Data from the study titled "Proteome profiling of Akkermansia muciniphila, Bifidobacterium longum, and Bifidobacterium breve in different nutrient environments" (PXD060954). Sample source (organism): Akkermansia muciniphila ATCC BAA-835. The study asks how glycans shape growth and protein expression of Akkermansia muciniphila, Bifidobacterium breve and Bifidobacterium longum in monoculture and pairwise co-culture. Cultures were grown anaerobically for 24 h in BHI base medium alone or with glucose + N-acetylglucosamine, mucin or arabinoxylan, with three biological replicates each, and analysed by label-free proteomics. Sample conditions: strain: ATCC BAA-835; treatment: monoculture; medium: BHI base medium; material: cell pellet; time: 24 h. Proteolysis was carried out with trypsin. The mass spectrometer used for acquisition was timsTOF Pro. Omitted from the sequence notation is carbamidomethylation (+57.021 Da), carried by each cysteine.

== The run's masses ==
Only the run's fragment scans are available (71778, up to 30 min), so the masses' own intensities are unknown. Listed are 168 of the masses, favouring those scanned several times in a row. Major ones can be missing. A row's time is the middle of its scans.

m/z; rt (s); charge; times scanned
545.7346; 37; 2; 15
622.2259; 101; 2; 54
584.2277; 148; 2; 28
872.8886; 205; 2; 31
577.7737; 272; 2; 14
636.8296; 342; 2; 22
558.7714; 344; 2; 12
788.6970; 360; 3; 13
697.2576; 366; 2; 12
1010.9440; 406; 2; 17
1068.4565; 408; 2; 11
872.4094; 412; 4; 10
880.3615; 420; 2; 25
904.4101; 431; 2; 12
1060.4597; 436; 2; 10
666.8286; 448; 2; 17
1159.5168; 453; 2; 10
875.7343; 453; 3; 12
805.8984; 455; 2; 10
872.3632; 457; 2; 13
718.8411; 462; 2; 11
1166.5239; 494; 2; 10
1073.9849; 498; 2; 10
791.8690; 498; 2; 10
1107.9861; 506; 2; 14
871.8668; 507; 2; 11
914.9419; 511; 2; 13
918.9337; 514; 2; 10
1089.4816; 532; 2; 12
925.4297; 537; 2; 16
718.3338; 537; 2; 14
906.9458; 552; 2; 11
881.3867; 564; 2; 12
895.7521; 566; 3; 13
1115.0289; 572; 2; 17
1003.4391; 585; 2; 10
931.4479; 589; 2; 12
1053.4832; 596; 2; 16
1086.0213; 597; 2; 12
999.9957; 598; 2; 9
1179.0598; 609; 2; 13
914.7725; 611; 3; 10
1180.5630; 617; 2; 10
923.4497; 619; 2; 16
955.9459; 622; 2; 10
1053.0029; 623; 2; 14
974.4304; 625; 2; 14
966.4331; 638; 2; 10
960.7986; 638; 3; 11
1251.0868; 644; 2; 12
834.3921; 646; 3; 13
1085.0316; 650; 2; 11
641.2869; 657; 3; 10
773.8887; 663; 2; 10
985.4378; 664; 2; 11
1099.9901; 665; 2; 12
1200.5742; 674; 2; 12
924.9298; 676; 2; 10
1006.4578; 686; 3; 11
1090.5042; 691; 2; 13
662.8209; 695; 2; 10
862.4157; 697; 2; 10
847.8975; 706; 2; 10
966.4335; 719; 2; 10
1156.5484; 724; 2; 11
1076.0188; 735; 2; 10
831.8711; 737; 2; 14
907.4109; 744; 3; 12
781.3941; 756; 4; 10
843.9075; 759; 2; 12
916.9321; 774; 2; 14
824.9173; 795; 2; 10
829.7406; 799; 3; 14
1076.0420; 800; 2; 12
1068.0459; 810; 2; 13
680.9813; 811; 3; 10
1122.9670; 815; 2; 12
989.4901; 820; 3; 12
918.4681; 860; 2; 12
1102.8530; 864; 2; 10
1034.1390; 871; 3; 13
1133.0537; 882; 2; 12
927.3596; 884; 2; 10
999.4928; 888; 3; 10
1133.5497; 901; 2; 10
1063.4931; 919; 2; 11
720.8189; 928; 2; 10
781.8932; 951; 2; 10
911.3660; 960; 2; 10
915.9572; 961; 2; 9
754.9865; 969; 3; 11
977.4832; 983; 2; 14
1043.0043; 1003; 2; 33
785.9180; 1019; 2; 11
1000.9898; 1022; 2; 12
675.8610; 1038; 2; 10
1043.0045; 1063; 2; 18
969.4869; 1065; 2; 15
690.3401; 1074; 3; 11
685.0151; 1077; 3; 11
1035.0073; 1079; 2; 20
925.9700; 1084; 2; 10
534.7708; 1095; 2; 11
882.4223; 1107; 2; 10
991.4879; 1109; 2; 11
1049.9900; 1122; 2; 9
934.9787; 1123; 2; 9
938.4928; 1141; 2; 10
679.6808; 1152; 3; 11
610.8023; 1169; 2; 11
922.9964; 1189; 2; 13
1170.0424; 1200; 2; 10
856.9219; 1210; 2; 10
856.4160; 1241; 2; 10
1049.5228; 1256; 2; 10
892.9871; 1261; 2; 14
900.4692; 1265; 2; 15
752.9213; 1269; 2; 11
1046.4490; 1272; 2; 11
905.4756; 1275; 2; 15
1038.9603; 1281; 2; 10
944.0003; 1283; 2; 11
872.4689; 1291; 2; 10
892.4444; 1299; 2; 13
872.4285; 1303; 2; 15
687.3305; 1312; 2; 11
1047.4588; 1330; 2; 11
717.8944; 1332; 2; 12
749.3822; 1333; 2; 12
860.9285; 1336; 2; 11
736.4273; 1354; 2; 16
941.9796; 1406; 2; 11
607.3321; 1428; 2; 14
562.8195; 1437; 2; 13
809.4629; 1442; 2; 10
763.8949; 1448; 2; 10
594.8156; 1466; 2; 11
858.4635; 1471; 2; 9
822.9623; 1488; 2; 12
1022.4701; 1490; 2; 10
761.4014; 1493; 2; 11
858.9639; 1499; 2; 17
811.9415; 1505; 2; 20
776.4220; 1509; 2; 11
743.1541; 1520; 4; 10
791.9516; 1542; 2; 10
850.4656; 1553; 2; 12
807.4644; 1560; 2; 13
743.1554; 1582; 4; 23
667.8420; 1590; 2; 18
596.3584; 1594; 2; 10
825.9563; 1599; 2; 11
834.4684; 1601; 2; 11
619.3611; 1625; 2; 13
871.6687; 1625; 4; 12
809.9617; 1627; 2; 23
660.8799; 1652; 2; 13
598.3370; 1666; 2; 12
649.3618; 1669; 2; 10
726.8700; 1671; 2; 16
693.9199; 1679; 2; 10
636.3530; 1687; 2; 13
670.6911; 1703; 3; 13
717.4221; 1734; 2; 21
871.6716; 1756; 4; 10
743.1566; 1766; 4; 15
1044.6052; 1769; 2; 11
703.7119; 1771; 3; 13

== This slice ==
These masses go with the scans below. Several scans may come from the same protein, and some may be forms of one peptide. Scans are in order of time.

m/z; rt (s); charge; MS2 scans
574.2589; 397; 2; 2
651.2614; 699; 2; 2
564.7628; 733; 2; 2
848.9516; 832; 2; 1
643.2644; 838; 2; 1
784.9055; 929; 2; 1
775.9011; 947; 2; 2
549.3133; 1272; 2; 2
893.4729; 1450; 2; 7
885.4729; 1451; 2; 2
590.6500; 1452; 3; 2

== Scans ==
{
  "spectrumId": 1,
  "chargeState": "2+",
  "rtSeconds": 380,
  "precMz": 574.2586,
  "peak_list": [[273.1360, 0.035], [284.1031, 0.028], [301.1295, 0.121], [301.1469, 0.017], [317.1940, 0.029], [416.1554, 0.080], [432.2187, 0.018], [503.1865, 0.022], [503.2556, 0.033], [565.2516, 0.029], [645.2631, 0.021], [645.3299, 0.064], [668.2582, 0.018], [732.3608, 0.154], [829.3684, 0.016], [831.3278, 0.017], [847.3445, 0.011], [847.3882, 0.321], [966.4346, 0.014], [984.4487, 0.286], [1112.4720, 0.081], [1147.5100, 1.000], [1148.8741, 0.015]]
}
What each peak is: y3+ at 317.1940, y4+ at 432.2187, y5+ at 503.2556, y7+ at 645.3299, y8+ at 732.3608, y9+ at 847.3882, y10+ at 984.4487, b2+ at 301.1295, b3+ at 416.1554, b4+ at 503.1865, b6+ at 645.2631, b8+ at 831.3278, y10-H2O+ at 966.4346, a2+ at 273.1360, p-H2O++ at 565.2516, p+ at 1147.5100
Leading candidate: YHDSAAADAAR - near certain
From: Tyrosine--tRNA ligase (Amuc_0140, B2ULU0)

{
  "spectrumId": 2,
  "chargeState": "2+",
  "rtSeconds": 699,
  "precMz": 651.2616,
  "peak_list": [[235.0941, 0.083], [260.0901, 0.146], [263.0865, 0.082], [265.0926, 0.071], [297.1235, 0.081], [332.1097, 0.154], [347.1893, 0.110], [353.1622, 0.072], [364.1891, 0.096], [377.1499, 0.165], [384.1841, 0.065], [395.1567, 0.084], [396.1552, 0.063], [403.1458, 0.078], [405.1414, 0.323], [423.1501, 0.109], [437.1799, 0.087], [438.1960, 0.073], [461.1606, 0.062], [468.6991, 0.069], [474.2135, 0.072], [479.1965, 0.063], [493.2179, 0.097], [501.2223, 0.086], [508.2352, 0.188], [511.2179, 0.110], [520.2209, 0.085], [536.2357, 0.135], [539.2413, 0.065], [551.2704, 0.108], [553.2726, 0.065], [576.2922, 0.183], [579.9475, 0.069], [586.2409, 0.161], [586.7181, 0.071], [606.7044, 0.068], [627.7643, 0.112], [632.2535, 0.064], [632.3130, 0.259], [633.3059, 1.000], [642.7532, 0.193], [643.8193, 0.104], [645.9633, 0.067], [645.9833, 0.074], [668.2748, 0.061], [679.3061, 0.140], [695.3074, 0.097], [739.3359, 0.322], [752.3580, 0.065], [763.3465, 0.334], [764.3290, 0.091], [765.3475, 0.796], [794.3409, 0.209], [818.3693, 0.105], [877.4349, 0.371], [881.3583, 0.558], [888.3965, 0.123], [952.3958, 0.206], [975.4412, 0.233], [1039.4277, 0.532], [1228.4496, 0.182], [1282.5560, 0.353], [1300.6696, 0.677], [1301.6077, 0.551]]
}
What each peak is: y3+ at 437.1799, y5+ at 679.3061, y6+ at 794.3409, y7+ at 881.3583, y8+ at 952.3958, y9+ at 1039.4277, y9++ at 520.2209, b2+ at 263.0865, y8-CH4SO+ at 888.3965, y9-H2O++ at 511.2179, b3-H2O+ at 332.1097, b4-H2O+ at 403.1458, a2+ at 235.0941, p-NH3++ at 642.7532, internal-MSAS at 377.1499
Leading candidate: MMSASDELM(ox)DR - near certain
From: Tyrosine--tRNA ligase (Amuc_0140, B2ULU0)

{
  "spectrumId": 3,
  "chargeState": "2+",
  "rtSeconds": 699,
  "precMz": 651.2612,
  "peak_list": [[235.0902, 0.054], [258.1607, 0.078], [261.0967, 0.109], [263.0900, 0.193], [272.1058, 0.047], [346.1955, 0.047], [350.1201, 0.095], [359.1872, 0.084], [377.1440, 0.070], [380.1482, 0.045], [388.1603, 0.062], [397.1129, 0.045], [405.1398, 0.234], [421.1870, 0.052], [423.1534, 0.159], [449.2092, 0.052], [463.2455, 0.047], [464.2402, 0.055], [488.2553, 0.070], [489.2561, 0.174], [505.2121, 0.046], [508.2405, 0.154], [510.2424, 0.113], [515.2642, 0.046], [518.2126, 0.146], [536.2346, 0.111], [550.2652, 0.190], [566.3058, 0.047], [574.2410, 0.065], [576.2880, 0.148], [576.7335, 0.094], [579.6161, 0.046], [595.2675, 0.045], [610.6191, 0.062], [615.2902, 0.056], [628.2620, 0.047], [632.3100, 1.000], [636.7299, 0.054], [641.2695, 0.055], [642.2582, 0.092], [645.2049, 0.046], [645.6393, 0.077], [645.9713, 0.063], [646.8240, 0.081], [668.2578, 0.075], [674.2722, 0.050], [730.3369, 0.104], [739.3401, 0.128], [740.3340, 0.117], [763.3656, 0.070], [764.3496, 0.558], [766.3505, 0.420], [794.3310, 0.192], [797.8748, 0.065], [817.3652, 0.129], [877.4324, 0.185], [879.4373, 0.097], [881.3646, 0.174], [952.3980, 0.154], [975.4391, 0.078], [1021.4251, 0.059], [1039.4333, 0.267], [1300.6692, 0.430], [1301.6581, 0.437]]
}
The same precursor as scan 2 and at about the same time. Shared peaks include that scan's b2+, y6+, y7+, y8+ and y9+.
What each peak is: y4+ at 550.2652, y6+ at 794.3310, y7+ at 881.3646, y8+ at 952.3980, y9+ at 1039.4333, b2+ at 263.0900, b3+ at 350.1201, y6-CH4SO+ at 730.3369, y7-CH4SO+ at 817.3652, y9-CH4SO+ at 975.4391, y9-H2O+ at 1021.4251, y10-H2O++ at 576.7335, a2+ at 235.0902, p-H2O++ at 642.2582
Leading candidate: MMSASDELM(ox)DR - near certain
From: Tyrosine--tRNA ligase (Amuc_0140, B2ULU0)
Likely co-fragmented peptide: GDSYIMGSAANGR (2+, m/z 649.79): b4+ at 423.1534, y5+ at 488.2553, b5+ at 536.2346, y7+ at 632.3100

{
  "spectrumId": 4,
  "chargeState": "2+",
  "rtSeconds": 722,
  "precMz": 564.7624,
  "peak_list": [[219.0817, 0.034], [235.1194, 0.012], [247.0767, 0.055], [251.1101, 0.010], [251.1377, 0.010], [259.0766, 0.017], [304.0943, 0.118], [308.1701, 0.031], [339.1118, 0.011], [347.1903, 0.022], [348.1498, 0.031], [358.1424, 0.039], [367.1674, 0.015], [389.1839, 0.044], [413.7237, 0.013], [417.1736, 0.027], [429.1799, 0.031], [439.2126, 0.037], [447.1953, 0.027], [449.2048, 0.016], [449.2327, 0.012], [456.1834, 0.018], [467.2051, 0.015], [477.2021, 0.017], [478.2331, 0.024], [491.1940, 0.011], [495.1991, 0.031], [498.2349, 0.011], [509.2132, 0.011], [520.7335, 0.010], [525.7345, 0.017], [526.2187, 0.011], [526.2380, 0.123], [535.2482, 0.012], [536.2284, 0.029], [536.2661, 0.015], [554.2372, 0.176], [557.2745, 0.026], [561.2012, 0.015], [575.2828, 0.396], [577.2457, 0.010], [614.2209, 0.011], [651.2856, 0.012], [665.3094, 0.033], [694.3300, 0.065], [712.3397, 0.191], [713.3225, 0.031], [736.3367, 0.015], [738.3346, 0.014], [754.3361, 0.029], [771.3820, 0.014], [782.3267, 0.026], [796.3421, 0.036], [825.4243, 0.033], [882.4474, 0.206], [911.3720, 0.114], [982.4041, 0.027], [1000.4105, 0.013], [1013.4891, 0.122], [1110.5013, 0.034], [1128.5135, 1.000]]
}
What each peak is: y3+ at 347.1903, y4+ at 478.2331, y5+ at 575.2828, y6+ at 712.3397, y7+ at 825.4243, y8+ at 882.4474, y9+ at 1013.4891, b2+ at 247.0767, b3+ at 304.0943, b4+ at 417.1736, b5+ at 554.2372, b6+ at 651.2856, b7+ at 782.3267, b8+ at 911.3720, b8++ at 456.1834, b9+ at 982.4041, y5-H2O+ at 557.2745, y6-H2O+ at 694.3300, y9-H2O++ at 498.2349, b5-H2O+ at 536.2284, a2+ at 219.0817, a4+ at 389.1839, a5+ at 526.2380, a7+ at 754.3361, p+ at 1128.5135, internal-HP at 235.1194, internal-GLH at 308.1701, internal-PME at 358.1424, internal-PMEA at 429.1799, internal-MGLH at 439.2126, internal-HPME at 495.1991
Leading candidate: DMGLHPMEAK - near certain
From: Tyrosine--tRNA ligase (Amuc_0140, B2ULU0)

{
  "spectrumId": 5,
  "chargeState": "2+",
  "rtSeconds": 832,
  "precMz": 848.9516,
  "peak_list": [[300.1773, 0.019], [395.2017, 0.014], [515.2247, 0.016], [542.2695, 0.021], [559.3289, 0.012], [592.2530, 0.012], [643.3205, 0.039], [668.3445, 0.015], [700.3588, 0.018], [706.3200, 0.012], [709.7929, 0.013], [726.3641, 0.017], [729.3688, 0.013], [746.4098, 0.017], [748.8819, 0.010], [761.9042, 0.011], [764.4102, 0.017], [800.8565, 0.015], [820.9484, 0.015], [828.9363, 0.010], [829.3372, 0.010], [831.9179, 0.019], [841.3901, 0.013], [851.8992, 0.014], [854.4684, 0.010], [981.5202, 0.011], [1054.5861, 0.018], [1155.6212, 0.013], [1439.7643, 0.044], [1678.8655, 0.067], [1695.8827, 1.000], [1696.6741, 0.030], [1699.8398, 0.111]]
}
What each peak is: y10+ at 1054.5861, y11+ at 1155.6212, y13+ at 1439.7643, b3+ at 395.2017, b4+ at 542.2695, b5+ at 643.3205, b9+ at 981.5202, b13++ at 726.3641
Leading candidate: KEHFTPGAIQLNDVK - very likely
From: Tyrosine--tRNA ligase (Amuc_0140, B2ULU0)

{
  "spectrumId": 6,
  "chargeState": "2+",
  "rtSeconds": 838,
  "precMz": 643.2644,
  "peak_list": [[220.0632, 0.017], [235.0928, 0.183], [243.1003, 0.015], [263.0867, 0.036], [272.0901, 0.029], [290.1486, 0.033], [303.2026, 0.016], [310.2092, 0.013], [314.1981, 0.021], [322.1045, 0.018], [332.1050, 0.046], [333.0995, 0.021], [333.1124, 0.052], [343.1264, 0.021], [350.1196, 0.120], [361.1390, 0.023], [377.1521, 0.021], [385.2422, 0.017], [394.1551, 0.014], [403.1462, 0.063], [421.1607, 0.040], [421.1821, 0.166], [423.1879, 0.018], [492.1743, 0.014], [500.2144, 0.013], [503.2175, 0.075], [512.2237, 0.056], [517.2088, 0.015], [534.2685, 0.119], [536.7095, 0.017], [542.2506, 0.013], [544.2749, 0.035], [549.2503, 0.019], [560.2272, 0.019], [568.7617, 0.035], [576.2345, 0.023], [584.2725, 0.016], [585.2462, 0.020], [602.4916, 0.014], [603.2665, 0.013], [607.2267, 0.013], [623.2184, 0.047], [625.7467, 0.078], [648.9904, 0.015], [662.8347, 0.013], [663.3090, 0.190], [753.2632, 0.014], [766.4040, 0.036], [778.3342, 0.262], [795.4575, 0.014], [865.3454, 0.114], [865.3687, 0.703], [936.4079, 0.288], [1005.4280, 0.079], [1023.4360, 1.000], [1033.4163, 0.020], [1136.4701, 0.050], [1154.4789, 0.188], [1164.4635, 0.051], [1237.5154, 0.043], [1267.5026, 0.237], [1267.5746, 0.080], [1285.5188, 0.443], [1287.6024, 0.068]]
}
Relative to scan 3, the neutral mass is about 15.99 Da lighter. The peaks in common include that scan's b2+ and b3+. Shifted by that mass: that scan's y4+ to 534.2685, y6+ to 778.3342, y7+ to 865.3687, y8+ to 936.4079, y9+ to 1023.4360.
What each peak is: y2+ at 290.1486, y3+ at 421.1821, y4+ at 534.2685, y5+ at 663.3090, y6+ at 778.3342, y7+ at 865.3687, y8+ at 936.4079, y9+ at 1023.4360, y9++ at 512.2237, y10+ at 1154.4789, b2+ at 263.0867, b3+ at 350.1196, b4+ at 421.1607, b6+ at 623.2184, b8+ at 865.3454, y9-H2O+ at 1005.4280, y9-H2O++ at 503.2175, y10-H2O+ at 1136.4701, b3-H2O+ at 332.1050, b4-H2O+ at 403.1462, a2+ at 235.0928, p+ at 1285.5188
Leading candidate: MMSASDELMDR - near certain
From: Tyrosine--tRNA ligase (Amuc_0140, B2ULU0)

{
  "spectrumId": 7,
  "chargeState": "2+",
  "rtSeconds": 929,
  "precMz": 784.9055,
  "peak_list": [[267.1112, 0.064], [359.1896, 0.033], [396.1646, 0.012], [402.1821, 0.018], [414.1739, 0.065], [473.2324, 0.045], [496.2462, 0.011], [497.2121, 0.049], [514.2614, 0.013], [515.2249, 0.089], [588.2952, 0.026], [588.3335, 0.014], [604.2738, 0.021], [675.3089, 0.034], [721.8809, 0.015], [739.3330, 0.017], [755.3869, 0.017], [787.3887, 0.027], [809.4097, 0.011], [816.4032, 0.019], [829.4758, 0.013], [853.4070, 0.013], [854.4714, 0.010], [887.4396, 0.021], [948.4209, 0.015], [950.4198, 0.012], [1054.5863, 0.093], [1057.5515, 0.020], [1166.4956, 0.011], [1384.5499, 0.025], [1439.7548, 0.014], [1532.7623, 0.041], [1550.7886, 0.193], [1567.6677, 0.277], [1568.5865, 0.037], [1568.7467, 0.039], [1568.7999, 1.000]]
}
Compared with scan 5, the neutral mass is about 128.09 Da lighter. Recurring here: that scan's y10+ and y13+. Moved by the same mass: scan 5's b3+ to 267.1112 (b2+ here), b4+ to 414.1739 (b3+ here), b5+ to 515.2249 (b4+ here).
What each peak is: y5+ at 588.3335, y7+ at 829.4758, y10+ at 1054.5863, y13+ at 1439.7548, b2+ at 267.1112, b3+ at 414.1739, b4+ at 515.2249, b8+ at 853.4070, b3-H2O+ at 396.1646, b4-H2O+ at 497.2121, p+ at 1568.7999
Leading candidate: EHFTPGAIQLNDVK - near certain
From: Tyrosine--tRNA ligase (Amuc_0140, B2ULU0)
Likely co-fragmented peptide: LAGCSMCLAMNPDK (2+, m/z 784.34): y3+ at 359.1896, b4+ at 402.1821, y4+ at 473.2324, y5+ at 604.2738, y6+ at 675.3089, y8+ at 948.4209, y10+ at 1166.4956

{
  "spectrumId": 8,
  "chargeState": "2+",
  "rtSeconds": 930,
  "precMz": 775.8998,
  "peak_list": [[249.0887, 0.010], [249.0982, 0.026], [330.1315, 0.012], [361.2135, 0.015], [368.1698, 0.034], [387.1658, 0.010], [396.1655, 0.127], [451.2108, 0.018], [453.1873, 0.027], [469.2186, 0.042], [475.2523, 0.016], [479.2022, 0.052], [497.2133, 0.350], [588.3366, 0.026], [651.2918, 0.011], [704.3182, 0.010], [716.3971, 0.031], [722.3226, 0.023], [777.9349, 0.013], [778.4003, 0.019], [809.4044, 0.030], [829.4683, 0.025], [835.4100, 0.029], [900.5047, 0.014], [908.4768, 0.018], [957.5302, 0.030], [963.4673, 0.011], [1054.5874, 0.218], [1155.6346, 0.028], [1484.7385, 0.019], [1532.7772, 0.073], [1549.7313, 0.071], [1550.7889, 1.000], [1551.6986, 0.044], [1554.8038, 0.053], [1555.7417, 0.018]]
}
Against scan 7, this peptide measures about 18.01 Da lighter. Recurring here: scan 7's y5+, y7+ and y10+. Moved by the same mass: that scan's b2+ to 249.0982, b3+ to 396.1655, b4+ to 497.2133, b8+ to 835.4100.
What each peak is: y3+ at 361.2135, y4+ at 475.2523, y5+ at 588.3366, y6+ at 716.3971, y7+ at 829.4683, y8+ at 900.5047, y9+ at 957.5302, y10+ at 1054.5874, y11+ at 1155.6346, b2+ at 249.0982, b3+ at 396.1655, b4+ at 497.2133, b6+ at 651.2918, b7+ at 722.3226, b8+ at 835.4100, b9+ at 963.4673, b4-H2O+ at 479.2022, b7-H2O+ at 704.3182, a3+ at 368.1698, a4+ at 469.2186, p+ at 1550.7889
Leading candidate: (pyro)-EHFTPGAIQLNDVK - likely
From: Tyrosine--tRNA ligase (Amuc_0140, B2ULU0), if the peptide is right

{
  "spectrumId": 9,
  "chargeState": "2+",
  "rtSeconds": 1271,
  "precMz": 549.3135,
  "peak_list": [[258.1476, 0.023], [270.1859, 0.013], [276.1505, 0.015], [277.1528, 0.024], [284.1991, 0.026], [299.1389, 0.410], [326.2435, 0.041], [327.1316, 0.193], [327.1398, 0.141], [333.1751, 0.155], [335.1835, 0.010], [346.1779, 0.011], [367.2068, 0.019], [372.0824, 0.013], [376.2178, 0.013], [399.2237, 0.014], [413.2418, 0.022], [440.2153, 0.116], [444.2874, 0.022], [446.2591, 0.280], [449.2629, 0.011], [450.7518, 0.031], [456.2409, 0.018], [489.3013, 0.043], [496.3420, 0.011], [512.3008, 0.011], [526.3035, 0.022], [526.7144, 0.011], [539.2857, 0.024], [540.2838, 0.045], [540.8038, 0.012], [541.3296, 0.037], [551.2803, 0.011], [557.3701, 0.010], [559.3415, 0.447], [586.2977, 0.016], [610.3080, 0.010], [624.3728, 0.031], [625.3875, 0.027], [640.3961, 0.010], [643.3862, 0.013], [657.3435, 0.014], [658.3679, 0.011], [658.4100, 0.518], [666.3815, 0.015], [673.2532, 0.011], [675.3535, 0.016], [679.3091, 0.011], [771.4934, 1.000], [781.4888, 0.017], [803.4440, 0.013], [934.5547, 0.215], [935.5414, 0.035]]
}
What each peak is: y2+ at 276.1505, y3+ at 333.1751, y4+ at 446.2591, y5+ at 559.3415, y6+ at 658.4100, y7+ at 771.4934, y8+ at 934.5547, b2+ at 327.1316, b3+ at 440.2153, b4+ at 539.2857, y5-H2O+ at 541.3296, y6-H2O+ at 640.3961, a2+ at 299.1389, p-NH3++ at 540.8038, internal-YL at 277.1528, internal-LVL at 326.2435, internal-YLV at 376.2178, internal-YLVL at 489.3013
Leading candidate: YYLVLLGEK - near certain
From: Tyrosine--tRNA ligase (Amuc_0140, B2ULU0)

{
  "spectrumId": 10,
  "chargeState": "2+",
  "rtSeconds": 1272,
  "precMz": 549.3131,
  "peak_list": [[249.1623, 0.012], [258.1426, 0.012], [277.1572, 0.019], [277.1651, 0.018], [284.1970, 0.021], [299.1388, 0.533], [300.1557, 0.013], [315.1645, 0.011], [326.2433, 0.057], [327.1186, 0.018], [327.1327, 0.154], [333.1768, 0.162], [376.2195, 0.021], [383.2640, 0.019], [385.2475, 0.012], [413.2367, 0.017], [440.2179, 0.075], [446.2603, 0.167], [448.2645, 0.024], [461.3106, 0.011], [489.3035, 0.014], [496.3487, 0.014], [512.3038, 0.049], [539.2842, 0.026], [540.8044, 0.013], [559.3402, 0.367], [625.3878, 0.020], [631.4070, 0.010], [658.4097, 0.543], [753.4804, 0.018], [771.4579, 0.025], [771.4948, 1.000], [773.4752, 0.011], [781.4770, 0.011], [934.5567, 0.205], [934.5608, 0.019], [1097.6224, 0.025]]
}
The same precursor as scan 9 and at about the same time. The peaks in common include scan 9's b3+, b4+, y3+, y4+, y5+, y6+, y7+ and y8+.
What each peak is: y3+ at 333.1768, y4+ at 446.2603, y5+ at 559.3402, y6+ at 658.4097, y7+ at 771.4948, y8+ at 934.5608, b2+ at 327.1327, b3+ at 440.2179, b4+ at 539.2842, y2-H2O+ at 258.1426, y3-H2O+ at 315.1645, y7-H2O+ at 753.4804, a2+ at 299.1388, p-NH3++ at 540.8044, p+ at 1097.6224, internal-LLG at 284.1970, internal-LGE at 300.1557, internal-LVL at 326.2433, internal-YLV at 376.2195, internal-VLLG at 383.2640, internal-LLGE at 413.2367, internal-YLVL at 489.3035
Leading candidate: YYLVLLGEK - near certain
From: Tyrosine--tRNA ligase (Amuc_0140, B2ULU0)

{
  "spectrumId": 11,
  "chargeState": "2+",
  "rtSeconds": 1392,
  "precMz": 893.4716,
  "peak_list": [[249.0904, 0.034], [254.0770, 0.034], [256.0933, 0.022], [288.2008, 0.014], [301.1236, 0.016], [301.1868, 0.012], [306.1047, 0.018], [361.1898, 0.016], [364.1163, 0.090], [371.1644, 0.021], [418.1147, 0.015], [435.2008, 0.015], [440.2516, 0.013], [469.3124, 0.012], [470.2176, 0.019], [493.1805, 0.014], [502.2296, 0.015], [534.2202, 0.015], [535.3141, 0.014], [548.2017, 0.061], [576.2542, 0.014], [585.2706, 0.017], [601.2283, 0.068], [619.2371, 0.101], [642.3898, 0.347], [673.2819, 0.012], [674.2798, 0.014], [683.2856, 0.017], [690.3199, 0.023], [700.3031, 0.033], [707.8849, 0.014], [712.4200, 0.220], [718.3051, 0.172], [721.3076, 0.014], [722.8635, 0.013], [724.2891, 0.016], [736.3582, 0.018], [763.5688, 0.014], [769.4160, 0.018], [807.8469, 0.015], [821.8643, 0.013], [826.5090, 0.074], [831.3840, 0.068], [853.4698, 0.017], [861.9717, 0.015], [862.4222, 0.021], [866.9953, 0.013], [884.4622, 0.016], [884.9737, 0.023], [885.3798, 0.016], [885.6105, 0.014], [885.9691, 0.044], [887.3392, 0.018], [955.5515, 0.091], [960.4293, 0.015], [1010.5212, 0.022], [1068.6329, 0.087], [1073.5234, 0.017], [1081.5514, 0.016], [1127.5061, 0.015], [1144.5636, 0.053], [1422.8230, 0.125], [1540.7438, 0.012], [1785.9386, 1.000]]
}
What each peak is: y2+ at 288.2008, y6+ at 642.3898, y8+ at 826.5090, y9+ at 955.5515, y10+ at 1068.6329, y14+ at 1422.8230, b2+ at 249.0904, b3+ at 364.1163, b5+ at 548.2017, b6+ at 619.2371, b7+ at 718.3051, b8+ at 831.3840, b9+ at 960.4293, b10+ at 1073.5234, b11+ at 1144.5636, b6-H2O+ at 601.2283, b7-H2O+ at 700.3031, p-H2O++ at 884.4622, p+ at 1785.9386
Leading candidate: M(ox)TDPSAVLELAPGSILR - near certain
From: Tyrosine--tRNA ligase (Amuc_0140, B2ULU0)

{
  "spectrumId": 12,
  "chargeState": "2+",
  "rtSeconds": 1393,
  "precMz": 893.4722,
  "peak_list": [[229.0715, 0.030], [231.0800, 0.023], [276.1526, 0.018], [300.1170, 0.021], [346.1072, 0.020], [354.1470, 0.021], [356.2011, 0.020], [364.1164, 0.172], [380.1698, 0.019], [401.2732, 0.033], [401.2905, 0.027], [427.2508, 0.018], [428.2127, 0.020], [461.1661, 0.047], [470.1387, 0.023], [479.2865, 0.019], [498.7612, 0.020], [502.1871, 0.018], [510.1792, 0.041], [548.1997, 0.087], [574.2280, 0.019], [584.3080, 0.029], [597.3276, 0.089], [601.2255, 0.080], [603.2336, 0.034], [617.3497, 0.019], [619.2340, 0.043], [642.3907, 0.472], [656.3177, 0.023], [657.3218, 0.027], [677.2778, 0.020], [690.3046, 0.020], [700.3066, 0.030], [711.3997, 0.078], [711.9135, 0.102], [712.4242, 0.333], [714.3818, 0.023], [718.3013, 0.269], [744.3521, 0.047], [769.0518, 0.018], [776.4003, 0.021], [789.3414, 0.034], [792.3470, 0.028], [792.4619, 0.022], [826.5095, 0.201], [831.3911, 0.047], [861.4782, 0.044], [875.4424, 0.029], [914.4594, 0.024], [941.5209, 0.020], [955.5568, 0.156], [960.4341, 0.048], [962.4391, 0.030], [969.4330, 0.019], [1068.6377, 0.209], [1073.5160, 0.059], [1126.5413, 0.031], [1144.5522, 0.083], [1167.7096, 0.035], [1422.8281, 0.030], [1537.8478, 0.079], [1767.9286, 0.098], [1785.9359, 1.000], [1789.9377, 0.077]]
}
The same precursor as scan 11 and at about the same time. Shared peaks include scan 11's b9+, b10+, b11+, y6+, y8+, y9+, y10+ and y14+.
What each peak is: y3+ at 401.2905, y6+ at 642.3907, y8+ at 826.5095, y9+ at 955.5568, y10+ at 1068.6377, y11+ at 1167.7096, y14+ at 1422.8281, y14++ at 711.9135, y15+ at 1537.8478, b3+ at 364.1164, b4+ at 461.1661, b5+ at 548.1997, b6+ at 619.2340, b7+ at 718.3013, b8+ at 831.3911, b9+ at 960.4341, b10+ at 1073.5160, b11+ at 1144.5522, b2-H2O+ at 231.0800, b3-CH4SO+ at 300.1170, b3-H2O+ at 346.1072, b6-H2O+ at 601.2255, b7-H2O+ at 700.3066, b11-H2O+ at 1126.5413, p-CH4SO++ at 861.4782, p+ at 1785.9359, internal-LELA at 427.2508
Leading candidate: M(ox)TDPSAVLELAPGSILR - near certain
From: Tyrosine--tRNA ligase (Amuc_0140, B2ULU0)

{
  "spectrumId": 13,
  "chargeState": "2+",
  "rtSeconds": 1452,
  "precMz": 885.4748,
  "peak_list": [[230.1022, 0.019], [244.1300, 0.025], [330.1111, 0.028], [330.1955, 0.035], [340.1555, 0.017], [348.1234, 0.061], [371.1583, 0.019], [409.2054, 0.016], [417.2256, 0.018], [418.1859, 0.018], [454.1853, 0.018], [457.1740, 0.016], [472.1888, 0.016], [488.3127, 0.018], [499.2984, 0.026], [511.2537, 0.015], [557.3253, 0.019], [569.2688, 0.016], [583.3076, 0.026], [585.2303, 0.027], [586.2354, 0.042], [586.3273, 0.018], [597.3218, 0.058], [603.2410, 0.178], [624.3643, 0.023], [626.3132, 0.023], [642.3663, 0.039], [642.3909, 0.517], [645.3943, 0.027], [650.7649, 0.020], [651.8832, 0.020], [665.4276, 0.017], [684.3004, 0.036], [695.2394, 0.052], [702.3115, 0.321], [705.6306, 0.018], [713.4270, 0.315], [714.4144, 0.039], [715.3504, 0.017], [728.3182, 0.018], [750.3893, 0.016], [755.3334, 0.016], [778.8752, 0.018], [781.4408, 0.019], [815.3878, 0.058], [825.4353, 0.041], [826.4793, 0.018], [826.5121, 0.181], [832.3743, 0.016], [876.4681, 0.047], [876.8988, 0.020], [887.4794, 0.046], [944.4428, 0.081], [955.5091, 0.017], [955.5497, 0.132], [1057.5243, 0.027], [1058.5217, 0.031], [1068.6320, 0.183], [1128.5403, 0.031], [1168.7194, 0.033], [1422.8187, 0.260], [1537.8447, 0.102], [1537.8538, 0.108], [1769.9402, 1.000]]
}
Against scan 11, this peptide measures about 15.99 Da lighter. The peaks in common include scan 11's y6+, y8+, y9+, y10+ and y14+. Moved by the same mass: that scan's b3+ to 348.1234, b6+ to 603.2410, b7+ to 702.3115, b8+ to 815.3878, b9+ to 944.4428.
What each peak is: y4+ at 488.3127, y6+ at 642.3909, y7+ at 713.4270, y8+ at 826.5121, y9+ at 955.5497, y10+ at 1068.6320, y14+ at 1422.8187, y15+ at 1537.8538, b3+ at 348.1234, b6+ at 603.2410, b7+ at 702.3115, b8+ at 815.3878, b9+ at 944.4428, b10+ at 1057.5243, b11+ at 1128.5403, b3-H2O+ at 330.1111, b6-H2O+ at 585.2303, b7-H2O+ at 684.3004, p-H2O++ at 876.4681, p+ at 1769.9402, internal-PSAVLE at 597.3218, b10+ iso1 at 1058.5217
Leading candidate: MTDPSAVLELAPGSILR - near certain
From: Tyrosine--tRNA ligase (Amuc_0140, B2ULU0)

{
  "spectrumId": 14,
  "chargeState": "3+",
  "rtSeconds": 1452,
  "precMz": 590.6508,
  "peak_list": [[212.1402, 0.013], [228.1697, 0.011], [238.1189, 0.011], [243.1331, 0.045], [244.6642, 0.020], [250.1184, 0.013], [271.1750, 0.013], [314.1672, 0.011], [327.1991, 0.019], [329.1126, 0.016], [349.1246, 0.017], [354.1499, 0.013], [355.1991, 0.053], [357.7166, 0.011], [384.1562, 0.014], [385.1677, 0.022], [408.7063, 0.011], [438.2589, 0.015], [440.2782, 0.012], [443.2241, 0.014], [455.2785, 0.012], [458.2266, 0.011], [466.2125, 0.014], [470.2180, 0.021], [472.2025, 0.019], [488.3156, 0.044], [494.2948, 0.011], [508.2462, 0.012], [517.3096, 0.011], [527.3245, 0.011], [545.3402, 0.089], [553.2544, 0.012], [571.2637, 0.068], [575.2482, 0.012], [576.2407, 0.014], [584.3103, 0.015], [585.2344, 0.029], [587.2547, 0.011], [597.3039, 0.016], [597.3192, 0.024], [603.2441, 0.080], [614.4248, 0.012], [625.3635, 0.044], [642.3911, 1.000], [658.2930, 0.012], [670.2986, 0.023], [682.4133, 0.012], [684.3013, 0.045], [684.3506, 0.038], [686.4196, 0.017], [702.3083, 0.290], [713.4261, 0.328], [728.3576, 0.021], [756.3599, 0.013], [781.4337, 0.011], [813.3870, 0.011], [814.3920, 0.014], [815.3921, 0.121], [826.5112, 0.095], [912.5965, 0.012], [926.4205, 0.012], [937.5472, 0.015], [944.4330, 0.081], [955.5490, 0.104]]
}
Same neutral mass as scan 13, at another charge and at about the same time. The peaks in common include that scan's b7+, b8+, b9+, y4+, y6+, y7+, y8+ and y9+.
What each peak is: y4+ at 488.3156, y4++ at 244.6642, y5+ at 545.3402, y6+ at 642.3911, y7+ at 713.4261, y8+ at 826.5112, y9+ at 955.5490, b6+ at 603.2441, b7+ at 702.3083, b8+ at 815.3921, b9+ at 944.4330, y2-NH3+ at 271.1750, y5-H2O+ at 527.3245, y6-NH3+ at 625.3635, y9-H2O+ at 937.5472, b6-H2O+ at 585.2344, b7-H2O+ at 684.3013, b9-H2O+ at 926.4205, a6+ at 575.2482, internal-LE at 243.1331, internal-ELA at 314.1672, internal-PSAVLE at 597.3192
Leading candidate: MTDPSAVLELAPGSILR - near certain
From: Tyrosine--tRNA ligase (Amuc_0140, B2ULU0)

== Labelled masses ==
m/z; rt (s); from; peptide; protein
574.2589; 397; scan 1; YHDSAAADAAR; Tyrosine--tRNA ligase (B2ULU0)
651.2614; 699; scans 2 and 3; MMSASDELM(ox)DR; Tyrosine--tRNA ligase (B2ULU0)
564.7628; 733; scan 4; DMGLHPMEAK; Tyrosine--tRNA ligase (B2ULU0)
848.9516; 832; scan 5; KEHFTPGAIQLNDVK; Tyrosine--tRNA ligase (B2ULU0)
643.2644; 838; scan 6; MMSASDELMDR; Tyrosine--tRNA ligase (B2ULU0)
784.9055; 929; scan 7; EHFTPGAIQLNDVK; Tyrosine--tRNA ligase (B2ULU0)
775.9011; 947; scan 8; (pyro)-EHFTPGAIQLNDVK (uncertain); Tyrosine--tRNA ligase (B2ULU0), if the peptide is right
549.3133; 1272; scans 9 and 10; YYLVLLGEK; Tyrosine--tRNA ligase (B2ULU0)
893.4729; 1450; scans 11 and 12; M(ox)TDPSAVLELAPGSILR; Tyrosine--tRNA ligase (B2ULU0)
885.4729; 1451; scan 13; MTDPSAVLELAPGSILR; Tyrosine--tRNA ligase (B2ULU0)
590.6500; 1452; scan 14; MTDPSAVLELAPGSILR; Tyrosine--tRNA ligase (B2ULU0)

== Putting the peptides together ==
- Scans 1, 2, 3, 4, 5, 6, 7, 9, 10, 11, 12, 13 and 14: 7 peptides of Tyrosine--tRNA ligase (Amuc_0140, B2ULU0). These scans cover residues 247-266, 268-277, 288-298 and 352-383 of its 393 residues. Scan 8 may belong here too.